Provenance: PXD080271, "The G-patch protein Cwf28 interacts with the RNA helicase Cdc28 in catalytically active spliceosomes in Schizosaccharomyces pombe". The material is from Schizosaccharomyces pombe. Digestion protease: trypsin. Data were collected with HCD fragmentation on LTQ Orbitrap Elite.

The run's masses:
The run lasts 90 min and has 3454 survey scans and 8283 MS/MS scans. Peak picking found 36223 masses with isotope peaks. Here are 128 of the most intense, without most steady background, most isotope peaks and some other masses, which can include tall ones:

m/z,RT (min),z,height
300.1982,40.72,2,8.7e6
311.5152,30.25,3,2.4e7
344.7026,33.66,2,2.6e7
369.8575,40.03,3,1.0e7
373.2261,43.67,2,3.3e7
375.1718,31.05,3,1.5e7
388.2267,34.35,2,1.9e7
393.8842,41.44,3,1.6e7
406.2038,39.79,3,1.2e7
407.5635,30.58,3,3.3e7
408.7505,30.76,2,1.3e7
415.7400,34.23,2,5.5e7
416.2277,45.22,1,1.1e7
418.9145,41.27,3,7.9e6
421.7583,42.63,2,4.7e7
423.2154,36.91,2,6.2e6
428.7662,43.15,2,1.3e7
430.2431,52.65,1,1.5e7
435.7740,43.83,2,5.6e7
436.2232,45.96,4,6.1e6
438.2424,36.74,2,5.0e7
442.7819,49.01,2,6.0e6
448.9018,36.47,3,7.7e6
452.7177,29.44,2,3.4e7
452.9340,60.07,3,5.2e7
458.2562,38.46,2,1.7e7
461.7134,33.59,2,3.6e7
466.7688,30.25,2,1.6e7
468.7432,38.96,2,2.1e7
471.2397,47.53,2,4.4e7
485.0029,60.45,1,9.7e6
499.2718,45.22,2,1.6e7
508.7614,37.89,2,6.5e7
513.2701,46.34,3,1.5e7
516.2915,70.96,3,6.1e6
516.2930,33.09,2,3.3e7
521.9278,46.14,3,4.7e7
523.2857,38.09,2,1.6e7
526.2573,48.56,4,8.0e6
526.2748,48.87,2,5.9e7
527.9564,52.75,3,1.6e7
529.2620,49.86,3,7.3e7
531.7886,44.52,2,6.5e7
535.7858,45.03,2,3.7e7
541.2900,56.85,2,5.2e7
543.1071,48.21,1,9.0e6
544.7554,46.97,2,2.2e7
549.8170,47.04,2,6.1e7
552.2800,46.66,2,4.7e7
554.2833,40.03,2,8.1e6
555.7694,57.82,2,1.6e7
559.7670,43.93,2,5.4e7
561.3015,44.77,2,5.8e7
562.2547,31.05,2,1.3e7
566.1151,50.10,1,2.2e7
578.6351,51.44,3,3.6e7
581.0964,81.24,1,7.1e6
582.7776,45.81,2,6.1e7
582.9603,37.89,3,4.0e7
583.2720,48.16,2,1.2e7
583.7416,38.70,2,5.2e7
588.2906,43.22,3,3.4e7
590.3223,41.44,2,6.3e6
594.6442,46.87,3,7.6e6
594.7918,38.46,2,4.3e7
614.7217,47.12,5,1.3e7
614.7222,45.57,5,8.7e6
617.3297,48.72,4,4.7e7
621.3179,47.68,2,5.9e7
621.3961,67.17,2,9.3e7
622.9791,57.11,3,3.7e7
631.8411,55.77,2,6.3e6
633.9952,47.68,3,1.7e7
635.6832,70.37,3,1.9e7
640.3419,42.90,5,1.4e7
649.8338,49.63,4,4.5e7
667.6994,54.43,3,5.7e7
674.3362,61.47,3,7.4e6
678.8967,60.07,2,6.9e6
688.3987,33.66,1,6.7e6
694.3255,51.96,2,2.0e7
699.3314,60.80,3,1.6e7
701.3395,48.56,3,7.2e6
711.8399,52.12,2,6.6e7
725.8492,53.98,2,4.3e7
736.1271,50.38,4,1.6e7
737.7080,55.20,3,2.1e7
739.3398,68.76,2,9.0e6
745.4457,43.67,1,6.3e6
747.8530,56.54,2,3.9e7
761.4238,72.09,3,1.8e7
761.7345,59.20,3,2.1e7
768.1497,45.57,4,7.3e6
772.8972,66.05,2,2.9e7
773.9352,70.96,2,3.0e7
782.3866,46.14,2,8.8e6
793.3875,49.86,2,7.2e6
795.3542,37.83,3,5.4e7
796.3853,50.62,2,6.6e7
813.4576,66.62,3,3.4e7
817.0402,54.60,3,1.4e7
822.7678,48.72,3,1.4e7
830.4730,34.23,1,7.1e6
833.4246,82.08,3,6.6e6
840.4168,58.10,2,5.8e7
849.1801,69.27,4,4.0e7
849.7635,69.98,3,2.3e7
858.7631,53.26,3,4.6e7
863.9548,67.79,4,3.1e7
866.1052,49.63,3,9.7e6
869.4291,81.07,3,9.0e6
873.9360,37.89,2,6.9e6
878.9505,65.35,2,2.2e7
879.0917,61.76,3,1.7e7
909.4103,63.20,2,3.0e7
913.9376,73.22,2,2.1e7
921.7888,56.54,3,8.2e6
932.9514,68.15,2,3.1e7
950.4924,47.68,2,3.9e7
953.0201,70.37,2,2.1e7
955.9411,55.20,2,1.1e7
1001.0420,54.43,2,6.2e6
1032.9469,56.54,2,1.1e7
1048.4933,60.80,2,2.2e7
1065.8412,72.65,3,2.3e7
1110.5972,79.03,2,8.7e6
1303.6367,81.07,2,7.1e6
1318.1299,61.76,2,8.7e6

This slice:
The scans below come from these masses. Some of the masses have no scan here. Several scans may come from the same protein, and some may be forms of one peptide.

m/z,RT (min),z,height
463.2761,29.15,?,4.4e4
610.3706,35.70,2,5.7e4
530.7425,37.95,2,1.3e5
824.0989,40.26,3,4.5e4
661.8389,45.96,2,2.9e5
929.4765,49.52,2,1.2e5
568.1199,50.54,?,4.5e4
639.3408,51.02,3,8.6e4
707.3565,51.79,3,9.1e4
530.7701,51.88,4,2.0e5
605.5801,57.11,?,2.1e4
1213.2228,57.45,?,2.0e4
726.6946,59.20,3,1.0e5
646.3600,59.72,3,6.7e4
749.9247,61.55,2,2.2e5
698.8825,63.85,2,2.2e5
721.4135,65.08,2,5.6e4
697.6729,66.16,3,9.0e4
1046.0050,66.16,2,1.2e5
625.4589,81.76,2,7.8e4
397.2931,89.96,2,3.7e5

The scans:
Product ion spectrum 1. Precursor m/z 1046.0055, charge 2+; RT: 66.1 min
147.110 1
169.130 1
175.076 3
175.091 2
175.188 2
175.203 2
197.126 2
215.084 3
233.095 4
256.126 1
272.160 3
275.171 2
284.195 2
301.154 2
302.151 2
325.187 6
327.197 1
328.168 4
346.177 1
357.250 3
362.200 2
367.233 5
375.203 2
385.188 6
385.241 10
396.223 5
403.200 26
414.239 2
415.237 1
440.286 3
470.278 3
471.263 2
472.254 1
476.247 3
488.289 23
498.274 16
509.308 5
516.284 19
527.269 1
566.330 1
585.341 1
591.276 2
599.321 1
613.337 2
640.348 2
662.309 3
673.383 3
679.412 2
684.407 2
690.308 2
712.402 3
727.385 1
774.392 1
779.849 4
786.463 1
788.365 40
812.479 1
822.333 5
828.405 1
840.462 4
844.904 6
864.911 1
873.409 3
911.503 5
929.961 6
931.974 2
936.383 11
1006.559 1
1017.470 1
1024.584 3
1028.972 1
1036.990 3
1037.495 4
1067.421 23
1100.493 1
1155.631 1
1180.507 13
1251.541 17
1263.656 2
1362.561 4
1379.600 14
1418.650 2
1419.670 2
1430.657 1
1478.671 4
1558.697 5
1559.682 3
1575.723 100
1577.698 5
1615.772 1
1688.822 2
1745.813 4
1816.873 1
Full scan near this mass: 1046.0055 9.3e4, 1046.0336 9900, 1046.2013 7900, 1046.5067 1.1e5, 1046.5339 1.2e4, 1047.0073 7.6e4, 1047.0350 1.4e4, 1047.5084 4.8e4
Annotation:
y1 +K: 147.110
y3 +GA: 275.171
y4 +S: 362.200
y5 +N: 476.247
y6 +D: 591.276
y7 +A: 662.309
y8 +C(cam): 822.333
y9 +N: 936.383
y10 +M: 1067.421
y11 +I: 1180.507
y12 +A: 1251.541
y13 +Q: 1379.600
y13(2+): 690.308
y14 +V: 1478.671
y15 +P: 1575.723
y15(2+): 788.365
y16 +L: 1688.822
y16(2+): 844.904
y17 +G: 1745.813
y17(2+): 873.409
y18(2+) +L: 929.961
b2 +MT: 233.095
b3 +L: 346.177
b4 +G: 403.200
b5 +L: 516.284
b6 +P: 613.337
b7 +V: 712.402
b8 +Q: 840.462
b9 +A: 911.503
b10 +I: 1024.584
b11 +M: 1155.631
b15: 1615.772
y13-NH3: 1362.561
y15-NH3: 1558.697
y15-NH3(2+): 779.849
y17-NH3(2+): 864.911
b2-H2O: 215.084
b3-H2O: 328.168
b4-H2O: 385.188
b5-H2O: 498.274
a4: 375.203
a5: 488.289
a6: 585.341
a7: 684.407
prec-H2O(2+): 1036.990
prec-NH3(2+): 1037.495
int(PV): 197.126
int(TLG): 272.160
int(LGL): 284.195
int(PVQ): 325.187
int(GLPV): 367.233
int(TLGL): 385.241
int(PVQA): 396.223
int(PVQAI): 509.308
int(PVQAIM): 640.348
Match: MTLGLPVQAIMNC(cam)ADNSGAK
Est. probability: 0.99

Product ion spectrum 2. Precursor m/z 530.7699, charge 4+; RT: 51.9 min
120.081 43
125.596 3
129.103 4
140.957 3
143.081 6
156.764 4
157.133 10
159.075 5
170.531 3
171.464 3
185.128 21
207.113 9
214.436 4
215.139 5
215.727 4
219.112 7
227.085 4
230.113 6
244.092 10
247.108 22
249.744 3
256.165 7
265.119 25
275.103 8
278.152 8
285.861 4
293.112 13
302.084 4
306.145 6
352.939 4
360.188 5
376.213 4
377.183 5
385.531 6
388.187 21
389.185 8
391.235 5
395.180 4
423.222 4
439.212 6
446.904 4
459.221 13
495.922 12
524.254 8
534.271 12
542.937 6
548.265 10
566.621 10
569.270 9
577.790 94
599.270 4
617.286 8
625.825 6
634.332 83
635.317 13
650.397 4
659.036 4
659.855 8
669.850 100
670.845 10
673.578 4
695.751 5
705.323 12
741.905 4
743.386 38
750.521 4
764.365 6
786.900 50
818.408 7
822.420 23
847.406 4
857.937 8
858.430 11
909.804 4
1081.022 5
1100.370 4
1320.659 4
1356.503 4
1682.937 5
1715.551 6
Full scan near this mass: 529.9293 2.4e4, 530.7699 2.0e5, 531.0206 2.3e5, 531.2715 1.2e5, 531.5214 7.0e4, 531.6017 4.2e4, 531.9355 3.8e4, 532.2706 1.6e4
Annotation:
y2 +MK: 278.152
y3 +L: 391.235
y9(2+): 534.271
y10(2+) +S: 577.790
y10(3+): 385.531
y11(2+) +L: 634.332
y11(3+): 423.222
y12(2+) +A: 669.850
y12(3+): 446.904
y13(2+) +F: 743.386
y13(3+): 495.922
y14(2+) +S: 786.900
y15(2+) +A: 822.420
y16(2+) +A: 857.937
b2 +EY: 293.112
b5 +LAA: 548.265
y1-H2O: 129.103
y10-NH3(2+): 569.270
y11-NH3(2+): 625.825
b2-H2O: 275.103
b3-H2O: 388.187
b4-H2O: 459.221
b6-H2O: 617.286
b7-H2O: 764.365
a2: 265.119
int(AA): 143.081
int(LA-CO): 157.133
int(AS): 159.075
int(LA): 185.128
int(FA): 219.112
int(AAS): 230.113
int(LAA): 256.165
int(ASF): 306.145
int(AASF): 377.183
imm(F): 120.081
Match: EYLAASFALSNGDRPHLMK
Est. probability: 0.99

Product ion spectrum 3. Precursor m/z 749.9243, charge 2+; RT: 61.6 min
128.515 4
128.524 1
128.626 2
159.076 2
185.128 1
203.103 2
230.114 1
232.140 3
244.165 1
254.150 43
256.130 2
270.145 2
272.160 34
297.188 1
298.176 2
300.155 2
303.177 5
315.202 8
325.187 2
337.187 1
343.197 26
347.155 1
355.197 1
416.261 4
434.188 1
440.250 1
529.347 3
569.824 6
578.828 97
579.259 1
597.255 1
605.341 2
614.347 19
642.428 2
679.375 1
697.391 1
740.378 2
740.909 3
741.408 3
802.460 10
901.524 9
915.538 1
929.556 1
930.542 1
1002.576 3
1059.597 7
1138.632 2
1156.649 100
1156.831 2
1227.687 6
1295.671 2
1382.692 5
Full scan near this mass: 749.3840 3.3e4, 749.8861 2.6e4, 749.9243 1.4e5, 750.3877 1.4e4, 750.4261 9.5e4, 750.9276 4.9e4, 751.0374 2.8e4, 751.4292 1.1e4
Annotation:
y2 +GR: 232.140
y3 +A: 303.177
y4 +L: 416.261
y5 +L: 529.347
y6 +I: 642.428
y7 +C(cam): 802.460
y8 +V: 901.524
y9 +T: 1002.576
y10 +G: 1059.597
y11 +P: 1156.649
y11(2+): 578.828
y12 +A: 1227.687
y12(2+): 614.347
b2 +AS: 159.076
b3 +L: 272.160
b4 +A: 343.197
b5 +P: 440.250
b8 +GTV: 697.391
y11-H2O: 1138.632
y11-H2O(2+): 569.824
y12-H2O(2+): 605.341
b3-H2O: 254.150
b4-H2O: 325.187
b8-H2O: 679.375
a3: 244.165
a4: 315.202
prec-NH3(2+): 741.408
int(LA): 185.128
int(PGT): 256.130
int(PGTV): 355.197
Match: ASLAPGTVC(cam)ILLAGR
Est. probability: 0.99

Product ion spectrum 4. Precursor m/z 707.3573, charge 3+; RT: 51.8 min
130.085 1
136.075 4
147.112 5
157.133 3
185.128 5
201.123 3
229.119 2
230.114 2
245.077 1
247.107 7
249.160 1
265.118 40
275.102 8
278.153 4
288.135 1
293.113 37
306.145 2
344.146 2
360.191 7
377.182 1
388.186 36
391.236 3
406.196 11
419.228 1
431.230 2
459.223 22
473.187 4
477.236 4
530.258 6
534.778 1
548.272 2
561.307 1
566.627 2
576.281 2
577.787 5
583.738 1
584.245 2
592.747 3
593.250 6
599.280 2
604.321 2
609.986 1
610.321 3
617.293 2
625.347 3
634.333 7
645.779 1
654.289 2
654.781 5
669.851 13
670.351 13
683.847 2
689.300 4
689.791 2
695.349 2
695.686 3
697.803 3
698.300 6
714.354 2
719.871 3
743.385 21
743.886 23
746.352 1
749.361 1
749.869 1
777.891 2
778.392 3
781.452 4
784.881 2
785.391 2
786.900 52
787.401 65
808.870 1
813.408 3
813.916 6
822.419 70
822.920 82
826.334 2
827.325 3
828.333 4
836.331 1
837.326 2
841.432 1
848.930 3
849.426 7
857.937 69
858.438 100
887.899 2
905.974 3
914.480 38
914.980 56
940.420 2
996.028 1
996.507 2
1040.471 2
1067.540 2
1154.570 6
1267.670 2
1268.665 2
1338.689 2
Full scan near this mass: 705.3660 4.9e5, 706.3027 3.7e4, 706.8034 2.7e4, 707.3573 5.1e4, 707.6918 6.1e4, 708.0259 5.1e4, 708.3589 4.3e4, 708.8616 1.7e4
The same neutral mass as scan 2, at another charge and at about the same time. The peaks in common include that scan's y3, y10(2+), y11(2+), y12(2+), y13(2+), y14(2+), y15(2+) and y16(2+).
Annotation:
y1 +K: 147.112
y2 +M: 278.153
y3 +L: 391.236
y5 +PH: 625.347
y6 +R: 781.452
y9 +NGD: 1067.540
y10 +S: 1154.570
y10(2+): 577.787
y11 +L: 1267.670
y11(2+): 634.333
y12 +A: 1338.689
y12(2+): 669.851
y13(2+) +F: 743.385
y14(2+) +S: 786.900
y15(2+) +A: 822.419
y16(2+) +A: 857.937
y17(2+) +L: 914.480
y17(3+): 609.986
b2 +EY: 293.113
b3 +L: 406.196
b4 +A: 477.236
b5 +A: 548.272
y1-NH3: 130.085
y14-H2O(2+): 777.891
y14-NH3(2+): 778.392
y15-H2O(2+): 813.408
y16-H2O(2+): 848.930
y16-NH3(2+): 849.426
y17-NH3(2+): 905.974
b2-H2O: 275.102
b3-H2O: 388.186
b4-H2O: 459.223
b5-H2O: 530.258
b6-H2O: 617.293
a2: 265.118
int(LA-CO): 157.133
int(LA): 185.128
int(LS): 201.123
int(AAS): 230.114
int(ASF-H2O): 288.135
int(ASF): 306.145
int(AASF): 377.182
int(YLAA): 419.228
imm(Y): 136.075
y17(3+) isotope: 610.321
y12(2+) isotope: 670.351
y13(2+) isotope: 743.886
y14(2+) isotope: 787.401
y15-H2O(2+) isotope: 813.916
y15(2+) isotope: 822.920
y16(2+) isotope: 858.438
y17(2+) isotope: 914.980
y11 isotope: 1268.665
Match: EYLAASFALSNGDRPHLMK
Est. probability: 0.99

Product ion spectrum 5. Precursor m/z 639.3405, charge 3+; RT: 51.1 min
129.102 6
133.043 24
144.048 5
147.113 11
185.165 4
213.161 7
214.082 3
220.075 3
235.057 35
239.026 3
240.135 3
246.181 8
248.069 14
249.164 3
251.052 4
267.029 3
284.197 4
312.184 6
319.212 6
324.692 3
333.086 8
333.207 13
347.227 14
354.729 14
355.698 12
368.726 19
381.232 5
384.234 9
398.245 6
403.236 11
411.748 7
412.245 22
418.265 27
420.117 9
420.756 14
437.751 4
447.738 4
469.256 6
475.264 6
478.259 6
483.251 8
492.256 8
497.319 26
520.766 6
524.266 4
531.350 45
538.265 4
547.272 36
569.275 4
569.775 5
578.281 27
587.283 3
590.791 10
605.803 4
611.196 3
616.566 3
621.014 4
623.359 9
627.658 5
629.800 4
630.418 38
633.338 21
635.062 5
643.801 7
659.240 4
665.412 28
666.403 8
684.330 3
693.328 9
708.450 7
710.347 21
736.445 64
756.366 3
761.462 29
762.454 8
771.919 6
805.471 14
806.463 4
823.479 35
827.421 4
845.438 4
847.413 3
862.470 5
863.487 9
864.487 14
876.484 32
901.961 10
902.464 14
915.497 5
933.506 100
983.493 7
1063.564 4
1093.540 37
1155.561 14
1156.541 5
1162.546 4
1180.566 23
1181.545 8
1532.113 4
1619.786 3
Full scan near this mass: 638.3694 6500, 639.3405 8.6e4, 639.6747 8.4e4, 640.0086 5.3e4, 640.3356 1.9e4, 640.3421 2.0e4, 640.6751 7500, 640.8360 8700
Annotation:
y1 +K: 147.113
y2 +V: 246.181
y3 +T: 347.227
y4 +A: 418.265
y5 +L: 531.350
y6 +V: 630.418
y7 +M: 761.462
y7(2+): 381.232
y8 +D: 876.484
y9 +G: 933.506
y10 +C(cam): 1093.540
y10(2+): 547.272
y11 +S: 1180.566
y11(2+): 590.791
y14(2+) +PAA: 710.347
y17(2+) +NRL: 901.961
b3 +LNR: 384.234
b4 +L: 497.319
b4(2+): 249.164
b6 +PA: 665.412
b6(2+): 333.207
b7 +A: 736.445
b7(2+): 368.726
b8 +S: 823.479
b8(2+): 412.245
b9 +C(cam): 983.493
b9(2+): 492.256
b10(2+) +G: 520.766
b11 +D: 1155.561
b11(2+): 578.281
b12(2+) +M: 643.801
b13(2+) +V: 693.328
y1-H2O: 129.102
y9-H2O: 915.497
y10-H2O(2+): 538.265
y11-H2O: 1162.546
b6-NH3(2+): 324.692
b8-H2O: 805.471
b8-NH3: 806.463
b8-H2O(2+): 403.236
b9-H2O(2+): 483.251
b11-H2O(2+): 569.275
b11-NH3(2+): 569.775
b13-H2O(2+): 684.330
b16-NH3(2+): 827.421
a7: 708.450
prec-H2O(3+): 633.338
int(VL-CO): 185.165
int(VL): 213.161
int(SC(cam)-CO): 220.075
int(PAA): 240.135
int(SC(cam)): 248.069
int(VLA): 284.197
int(C(cam)GD): 333.086
int(SC(cam)GD): 420.117
imm(C(cam)): 133.043
y17(2+) isotope: 902.464
Match: LNRLPAASC(cam)GDMVLATVK
Est. probability: 0.99

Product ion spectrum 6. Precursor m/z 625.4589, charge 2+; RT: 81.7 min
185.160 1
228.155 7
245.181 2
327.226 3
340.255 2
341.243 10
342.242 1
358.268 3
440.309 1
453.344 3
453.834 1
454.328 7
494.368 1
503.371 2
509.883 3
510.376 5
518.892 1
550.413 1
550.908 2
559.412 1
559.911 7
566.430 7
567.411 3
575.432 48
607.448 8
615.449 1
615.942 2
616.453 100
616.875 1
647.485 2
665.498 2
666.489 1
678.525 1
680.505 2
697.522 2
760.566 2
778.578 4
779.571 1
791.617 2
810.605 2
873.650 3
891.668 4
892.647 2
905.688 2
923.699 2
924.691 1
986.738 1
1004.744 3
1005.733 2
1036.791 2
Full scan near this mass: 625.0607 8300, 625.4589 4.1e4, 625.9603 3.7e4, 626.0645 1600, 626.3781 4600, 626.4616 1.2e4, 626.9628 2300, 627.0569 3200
Annotation: -
Match: no peptide assigned

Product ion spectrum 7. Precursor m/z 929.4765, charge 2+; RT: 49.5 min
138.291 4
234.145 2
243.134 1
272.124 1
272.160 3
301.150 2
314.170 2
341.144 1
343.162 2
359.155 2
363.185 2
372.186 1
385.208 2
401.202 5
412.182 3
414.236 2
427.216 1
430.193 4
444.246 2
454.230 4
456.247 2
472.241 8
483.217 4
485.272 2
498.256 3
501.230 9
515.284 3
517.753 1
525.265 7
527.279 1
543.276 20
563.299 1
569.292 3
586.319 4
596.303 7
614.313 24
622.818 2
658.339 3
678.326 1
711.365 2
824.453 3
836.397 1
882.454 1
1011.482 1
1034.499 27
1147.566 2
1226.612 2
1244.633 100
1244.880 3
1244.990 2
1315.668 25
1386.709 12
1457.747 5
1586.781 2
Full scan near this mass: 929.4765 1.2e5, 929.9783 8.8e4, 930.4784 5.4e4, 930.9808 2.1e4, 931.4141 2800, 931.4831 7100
Annotation:
y2 +SK: 234.145
y3 +E: 363.185
y5 +TV: 563.299
y6 +D: 678.326
y8 +SA: 836.397
y10 +PT: 1034.499
y10(2+): 517.753
y12 +PI: 1244.633
y12(2+): 622.818
y13 +A: 1315.668
y13(2+): 658.339
y14 +A: 1386.709
y15 +A: 1457.747
y16 +E: 1586.781
b3 +SAI: 272.160
b4 +E: 401.202
b5 +A: 472.241
b6 +A: 543.276
b7 +A: 614.313
b8 +P: 711.365
b9 +I: 824.453
y4-H2O: 444.246
y12-H2O: 1226.612
b5-H2O: 454.230
b6-H2O: 525.265
b7-H2O: 596.303
a6: 515.284
a7: 586.319
int(IE): 243.134
int(EAA): 272.124
int(AIE): 314.170
int(EAAA): 343.162
int(AIEA): 385.208
Match: SAIEAAAPIPTSADTVESK
Est. probability: 0.99

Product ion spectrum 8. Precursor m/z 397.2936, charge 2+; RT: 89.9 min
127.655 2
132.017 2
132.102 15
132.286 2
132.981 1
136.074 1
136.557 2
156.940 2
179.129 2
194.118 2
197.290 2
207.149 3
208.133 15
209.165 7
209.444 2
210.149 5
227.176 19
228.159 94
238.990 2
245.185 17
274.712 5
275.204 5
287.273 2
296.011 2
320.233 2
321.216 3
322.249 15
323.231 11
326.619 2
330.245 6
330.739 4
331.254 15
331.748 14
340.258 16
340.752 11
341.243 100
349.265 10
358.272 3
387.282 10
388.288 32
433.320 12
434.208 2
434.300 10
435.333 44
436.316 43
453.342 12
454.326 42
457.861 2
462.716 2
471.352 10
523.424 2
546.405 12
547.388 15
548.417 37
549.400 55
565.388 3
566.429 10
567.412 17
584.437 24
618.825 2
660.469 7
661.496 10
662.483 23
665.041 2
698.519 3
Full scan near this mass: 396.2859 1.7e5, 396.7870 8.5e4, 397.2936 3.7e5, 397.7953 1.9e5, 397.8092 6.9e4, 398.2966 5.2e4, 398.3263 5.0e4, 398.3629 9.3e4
Annotation: -
Match: none found

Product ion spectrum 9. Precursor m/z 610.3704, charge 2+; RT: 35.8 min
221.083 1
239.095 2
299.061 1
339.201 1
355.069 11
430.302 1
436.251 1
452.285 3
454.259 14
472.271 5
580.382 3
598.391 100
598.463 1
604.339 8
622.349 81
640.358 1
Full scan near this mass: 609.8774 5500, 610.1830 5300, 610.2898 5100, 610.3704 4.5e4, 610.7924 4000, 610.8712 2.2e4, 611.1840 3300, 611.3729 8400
Annotation: -
Match: unidentified

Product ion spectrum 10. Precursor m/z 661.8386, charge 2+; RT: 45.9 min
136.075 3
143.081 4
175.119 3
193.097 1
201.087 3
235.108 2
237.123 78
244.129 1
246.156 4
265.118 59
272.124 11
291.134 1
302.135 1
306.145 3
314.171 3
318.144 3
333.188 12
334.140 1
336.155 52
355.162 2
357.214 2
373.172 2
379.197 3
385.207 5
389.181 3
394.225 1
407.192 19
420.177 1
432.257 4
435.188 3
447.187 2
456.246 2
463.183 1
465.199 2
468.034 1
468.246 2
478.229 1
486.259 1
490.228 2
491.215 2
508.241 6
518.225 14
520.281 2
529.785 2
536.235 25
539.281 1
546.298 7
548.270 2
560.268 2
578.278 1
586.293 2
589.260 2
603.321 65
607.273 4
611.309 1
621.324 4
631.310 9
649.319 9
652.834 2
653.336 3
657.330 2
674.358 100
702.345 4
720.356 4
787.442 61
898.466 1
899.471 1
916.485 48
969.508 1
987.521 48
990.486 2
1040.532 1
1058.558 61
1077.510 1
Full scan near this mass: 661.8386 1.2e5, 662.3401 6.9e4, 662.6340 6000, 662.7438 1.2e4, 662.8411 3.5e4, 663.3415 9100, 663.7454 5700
Annotation:
y1 +R: 175.119
y2 +A: 246.156
y3 +S: 333.188
y4 +V: 432.257
y5 +N: 546.298
y6 +G: 603.321
y7 +A: 674.358
y8 +I: 787.442
y8(2+): 394.225
y9 +E: 916.485
y10 +A: 987.521
y11 +A: 1058.558
y11(2+): 529.785
y12(2+) +Y: 611.309
b2 +TY: 265.118
b3 +A: 336.155
b4 +A: 407.192
b5 +E: 536.235
b6 +I: 649.319
b7 +A: 720.356
b10 +GNV: 990.486
y6-NH3: 586.293
y7-NH3: 657.330
y9-H2O: 898.466
y10-H2O: 969.508
b3-H2O: 318.144
b4-H2O: 389.181
b5-H2O: 518.225
b6-H2O: 631.310
b7-H2O: 702.345
a2: 237.123
a4: 379.197
a5: 508.241
a6: 621.324
prec-H2O(2+): 652.834
int(AA): 143.081
int(AE): 201.087
int(YA): 235.108
int(AAE): 272.124
int(YAA): 306.145
int(AEI): 314.171
int(AAEI): 385.207
int(YAAE): 435.188
imm(Y): 136.075
prec-H2O(2+) isotope: 653.336
y9-H2O isotope: 899.471
Match: TYAAEIAGNVSAR
Est. probability: 0.99

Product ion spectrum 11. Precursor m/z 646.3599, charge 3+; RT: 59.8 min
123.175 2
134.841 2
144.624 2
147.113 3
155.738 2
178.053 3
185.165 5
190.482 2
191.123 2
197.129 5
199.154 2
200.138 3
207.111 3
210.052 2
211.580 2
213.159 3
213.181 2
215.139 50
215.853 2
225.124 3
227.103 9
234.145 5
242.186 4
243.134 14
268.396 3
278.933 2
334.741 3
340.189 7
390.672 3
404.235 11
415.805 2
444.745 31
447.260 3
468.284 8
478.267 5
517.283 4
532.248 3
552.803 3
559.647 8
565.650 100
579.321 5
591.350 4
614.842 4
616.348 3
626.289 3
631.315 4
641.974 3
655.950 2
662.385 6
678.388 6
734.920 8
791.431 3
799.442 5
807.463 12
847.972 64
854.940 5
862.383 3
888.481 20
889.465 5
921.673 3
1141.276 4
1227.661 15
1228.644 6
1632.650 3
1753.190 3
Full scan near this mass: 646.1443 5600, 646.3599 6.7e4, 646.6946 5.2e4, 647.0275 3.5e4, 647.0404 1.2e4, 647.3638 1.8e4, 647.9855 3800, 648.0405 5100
Annotation:
y1 +K: 147.113
y2 +S: 234.145
y4 +MI: 478.267
y5 +I: 591.350
y6 +A: 662.385
y7 +E: 791.431
y8 +P: 888.481
y8(2+): 444.745
y11 +PIE: 1227.661
y12(2+) +K: 678.388
y13(2+) +L: 734.920
y14(2+) +E: 799.442
y15(2+) +P: 847.972
y15(3+): 565.650
b2 +EI: 243.134
b3 +P: 340.189
b7: 807.463
b7(2+): 404.235
b2-H2O: 225.124
a2: 215.139
int(PE): 227.103
int(LK): 242.186
int(PELK): 468.284
Match: EIPELKPIEPEAIMISK
Est. probability: 0.99

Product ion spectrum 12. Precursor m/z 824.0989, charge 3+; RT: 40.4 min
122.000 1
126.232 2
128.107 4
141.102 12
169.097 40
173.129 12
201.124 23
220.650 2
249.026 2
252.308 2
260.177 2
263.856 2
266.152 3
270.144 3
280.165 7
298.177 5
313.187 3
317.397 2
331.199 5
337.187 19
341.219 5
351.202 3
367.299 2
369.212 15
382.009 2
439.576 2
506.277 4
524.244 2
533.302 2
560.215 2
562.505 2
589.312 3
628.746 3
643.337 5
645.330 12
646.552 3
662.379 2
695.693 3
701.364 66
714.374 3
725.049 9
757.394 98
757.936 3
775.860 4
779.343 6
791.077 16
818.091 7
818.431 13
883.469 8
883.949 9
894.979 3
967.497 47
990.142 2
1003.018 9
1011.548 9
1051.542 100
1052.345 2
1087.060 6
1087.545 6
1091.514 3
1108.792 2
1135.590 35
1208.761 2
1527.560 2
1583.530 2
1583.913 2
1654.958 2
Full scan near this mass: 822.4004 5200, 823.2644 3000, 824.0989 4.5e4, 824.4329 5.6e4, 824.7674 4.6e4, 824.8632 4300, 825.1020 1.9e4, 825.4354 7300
Annotation:
y3 +PSK: 331.199
y6 +PSQ: 643.337
y7 +A: 714.374
y10 +PSI: 1011.548
y10(2+): 506.277
y19(2+): 967.497
y20(2+) +A: 1003.018
y21(2+) +P: 1051.542
y22(2+) +A: 1087.060
y23(2+) +P: 1135.590
y23(3+): 757.394
y24(3+) +T: 791.077
b2 +VT: 201.124
b3 +P: 298.177
b4 +A: 369.212
y3-H2O: 313.187
b3-H2O: 280.165
b4-H2O: 351.202
a2: 173.129
a4: 341.219
prec-H2O(3+): 818.091
prec-NH3(3+): 818.431
int(PA-CO): 141.102
int(PA): 169.097
int(PAP): 266.152
int(TPA): 270.144
int(PAPA): 337.187
Match: VTPAPAPAPESEPSKPSIAPSQPSK
Est. probability: 0.90

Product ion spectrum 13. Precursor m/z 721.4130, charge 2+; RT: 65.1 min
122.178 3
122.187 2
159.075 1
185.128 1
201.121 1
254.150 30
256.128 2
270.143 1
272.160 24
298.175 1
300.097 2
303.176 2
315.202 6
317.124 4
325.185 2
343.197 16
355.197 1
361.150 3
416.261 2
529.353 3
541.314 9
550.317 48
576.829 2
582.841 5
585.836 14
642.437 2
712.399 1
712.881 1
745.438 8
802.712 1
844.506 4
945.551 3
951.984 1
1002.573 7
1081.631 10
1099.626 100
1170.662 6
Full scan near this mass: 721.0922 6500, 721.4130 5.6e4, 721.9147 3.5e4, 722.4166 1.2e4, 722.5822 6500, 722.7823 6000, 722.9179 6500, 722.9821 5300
Compared with scan 3, this peptide measures about 57.02 Da lighter. The peaks in common include that scan's b2, b3, b4, y3 and y4. Shifted by that mass: scan 3's y7 to 745.438, y8 to 844.506, y9 to 945.551, y10 to 1002.573, y11 to 1099.626.
Annotation:
y3 +AGR: 303.176
y4 +L: 416.261
y7 +CIL: 745.438
y8 +V: 844.506
y9 +T: 945.551
y10 +G: 1002.573
y11 +P: 1099.626
y11(2+): 550.317
y12 +A: 1170.662
y12(2+): 585.836
b2 +AS: 159.075
b3 +L: 272.160
b4 +A: 343.197
y11-H2O(2+): 541.314
y12-H2O(2+): 576.829
b3-H2O: 254.150
b4-H2O: 325.185
a4: 315.202
int(LA): 185.128
int(SL): 201.121
int(PGT): 256.128
int(PGTV): 355.197
Match: ASLAPGTVCILLAGR
Est. probability: 0.99

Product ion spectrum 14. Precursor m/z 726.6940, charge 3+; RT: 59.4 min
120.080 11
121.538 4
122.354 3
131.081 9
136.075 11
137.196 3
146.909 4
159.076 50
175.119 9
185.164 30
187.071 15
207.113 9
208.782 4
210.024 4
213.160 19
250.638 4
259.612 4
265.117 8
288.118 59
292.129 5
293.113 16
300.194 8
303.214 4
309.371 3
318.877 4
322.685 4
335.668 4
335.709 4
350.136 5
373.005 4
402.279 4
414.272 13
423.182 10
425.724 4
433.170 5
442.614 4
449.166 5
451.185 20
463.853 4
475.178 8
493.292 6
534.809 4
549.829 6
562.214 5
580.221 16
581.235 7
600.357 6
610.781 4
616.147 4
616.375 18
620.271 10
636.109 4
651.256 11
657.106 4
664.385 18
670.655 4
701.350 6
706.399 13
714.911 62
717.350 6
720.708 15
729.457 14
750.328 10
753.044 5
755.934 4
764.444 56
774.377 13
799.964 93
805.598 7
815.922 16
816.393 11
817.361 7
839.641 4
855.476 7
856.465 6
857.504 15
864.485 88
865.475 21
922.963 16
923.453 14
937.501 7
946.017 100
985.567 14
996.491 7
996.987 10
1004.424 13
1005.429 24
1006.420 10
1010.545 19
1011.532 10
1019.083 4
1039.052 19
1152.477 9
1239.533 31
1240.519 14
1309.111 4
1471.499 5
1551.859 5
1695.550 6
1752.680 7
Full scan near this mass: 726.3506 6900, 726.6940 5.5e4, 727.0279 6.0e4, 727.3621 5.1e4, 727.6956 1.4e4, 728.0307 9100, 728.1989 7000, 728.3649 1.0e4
Annotation: -
Match: none found

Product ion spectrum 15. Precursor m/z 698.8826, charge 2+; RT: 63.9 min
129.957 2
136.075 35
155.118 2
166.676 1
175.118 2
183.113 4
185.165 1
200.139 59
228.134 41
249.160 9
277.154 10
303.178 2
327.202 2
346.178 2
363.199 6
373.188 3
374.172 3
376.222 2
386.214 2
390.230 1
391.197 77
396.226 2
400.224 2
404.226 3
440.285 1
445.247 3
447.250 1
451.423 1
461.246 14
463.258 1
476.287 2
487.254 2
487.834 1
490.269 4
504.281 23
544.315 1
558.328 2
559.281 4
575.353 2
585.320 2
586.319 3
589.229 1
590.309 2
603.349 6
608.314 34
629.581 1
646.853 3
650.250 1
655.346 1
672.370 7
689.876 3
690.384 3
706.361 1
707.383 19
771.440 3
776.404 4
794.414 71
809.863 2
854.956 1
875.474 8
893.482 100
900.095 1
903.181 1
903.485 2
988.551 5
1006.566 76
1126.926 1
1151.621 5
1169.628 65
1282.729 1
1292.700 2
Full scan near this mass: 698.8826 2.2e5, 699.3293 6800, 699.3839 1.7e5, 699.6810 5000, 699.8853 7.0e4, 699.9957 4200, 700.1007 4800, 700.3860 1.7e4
Annotation:
y1 +R: 175.118
y3 +GA: 303.178
y4 +T: 404.226
y5 +G: 461.246
y6 +F: 608.314
y7 +V: 707.383
y8 +S: 794.414
y9 +V: 893.482
y9(2+): 447.250
y10 +I: 1006.566
y11 +Y: 1169.628
y11(2+): 585.320
b2 +NL: 228.134
b3 +Y: 391.197
b4 +I: 504.281
b5 +V: 603.349
b6 +S: 690.384
y4-H2O: 386.214
y6-H2O: 590.309
y8-H2O: 776.404
y9-H2O: 875.474
y10-H2O: 988.551
b3-H2O: 373.188
b3-NH3: 374.172
b4-NH3: 487.254
b5-NH3: 586.319
b6-H2O: 672.370
b7-H2O: 771.440
a2: 200.139
a3: 363.199
a4: 476.287
a5: 575.353
prec-H2O(2+): 689.876
int(LY-CO): 249.160
int(LY): 277.154
int(YIV): 376.222
int(YIVS): 463.258
imm(Y): 136.075
Match: NLYIVSVFGTGAR
Est. probability: 0.99

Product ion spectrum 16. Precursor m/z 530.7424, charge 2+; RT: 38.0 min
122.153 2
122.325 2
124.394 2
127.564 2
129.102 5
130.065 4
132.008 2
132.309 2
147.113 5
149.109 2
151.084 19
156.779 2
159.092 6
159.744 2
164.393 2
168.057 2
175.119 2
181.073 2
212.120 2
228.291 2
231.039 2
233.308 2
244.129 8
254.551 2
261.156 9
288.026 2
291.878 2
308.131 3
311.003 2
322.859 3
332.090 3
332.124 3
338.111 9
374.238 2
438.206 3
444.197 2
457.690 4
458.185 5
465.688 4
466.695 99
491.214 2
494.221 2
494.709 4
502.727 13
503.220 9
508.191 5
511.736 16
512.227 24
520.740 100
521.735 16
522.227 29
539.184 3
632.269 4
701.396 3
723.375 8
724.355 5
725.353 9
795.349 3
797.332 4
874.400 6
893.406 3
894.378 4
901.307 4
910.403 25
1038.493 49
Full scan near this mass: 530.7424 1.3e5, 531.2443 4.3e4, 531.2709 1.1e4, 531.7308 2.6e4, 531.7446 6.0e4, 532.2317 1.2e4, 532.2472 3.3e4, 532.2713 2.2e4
Annotation: -
Match: no confident match

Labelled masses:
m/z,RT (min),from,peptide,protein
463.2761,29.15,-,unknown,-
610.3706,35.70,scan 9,unknown,-
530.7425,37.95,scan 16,unknown,-
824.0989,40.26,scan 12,VTPAPAPAPESEPSKPSIAPSQPSK,def1
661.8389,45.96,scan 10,TYAAEIAGNVSAR,rpl3202
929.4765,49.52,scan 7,SAIEAAAPIPTSADTVESK,SPAC8C9.04
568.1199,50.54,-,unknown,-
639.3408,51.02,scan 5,LNRLPAASC(cam)GDMVLATVK,rpl2301
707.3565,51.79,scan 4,EYLAASFALSNGDRPHLMK,rpl6
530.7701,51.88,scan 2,EYLAASFALSNGDRPHLMK,rpl6
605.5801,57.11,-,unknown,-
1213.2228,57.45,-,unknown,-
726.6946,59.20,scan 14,unknown,-
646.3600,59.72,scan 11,EIPELKPIEPEAIMISK,SPAC8C9.04
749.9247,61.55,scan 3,ASLAPGTVC(cam)ILLAGR,rpl6
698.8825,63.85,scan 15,NLYIVSVFGTGAR,rpl2301
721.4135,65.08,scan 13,ASLAPGTVCILLAGR,rpl6
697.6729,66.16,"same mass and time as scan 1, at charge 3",MTLGLPVQAIMNC(cam)ADNSGAK,rpl2301
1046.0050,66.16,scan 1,MTLGLPVQAIMNC(cam)ADNSGAK,rpl2301
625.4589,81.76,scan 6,unknown,-
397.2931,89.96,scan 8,unknown,-

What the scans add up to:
- Scans 1, 5 and 15: 3 peptides of Large ribosomal subunit protein uL14A (rpl2301, P0CT60). These scans cover residues 15-65 of its 139 residues.
- Scans 2, 3, 4 and 13: 2 peptides of Large ribosomal subunit protein eL6 (rpl6, P79071). These scans cover residues 50-64 and 176-194 of its 195 residues.
- Scans 7 and 11: 2 peptides of Meiotically up-regulated protein C8C9.04 (SPAC8C9.04, O14273). These scans cover residues 235-251 and 537-555 of its 647 residues.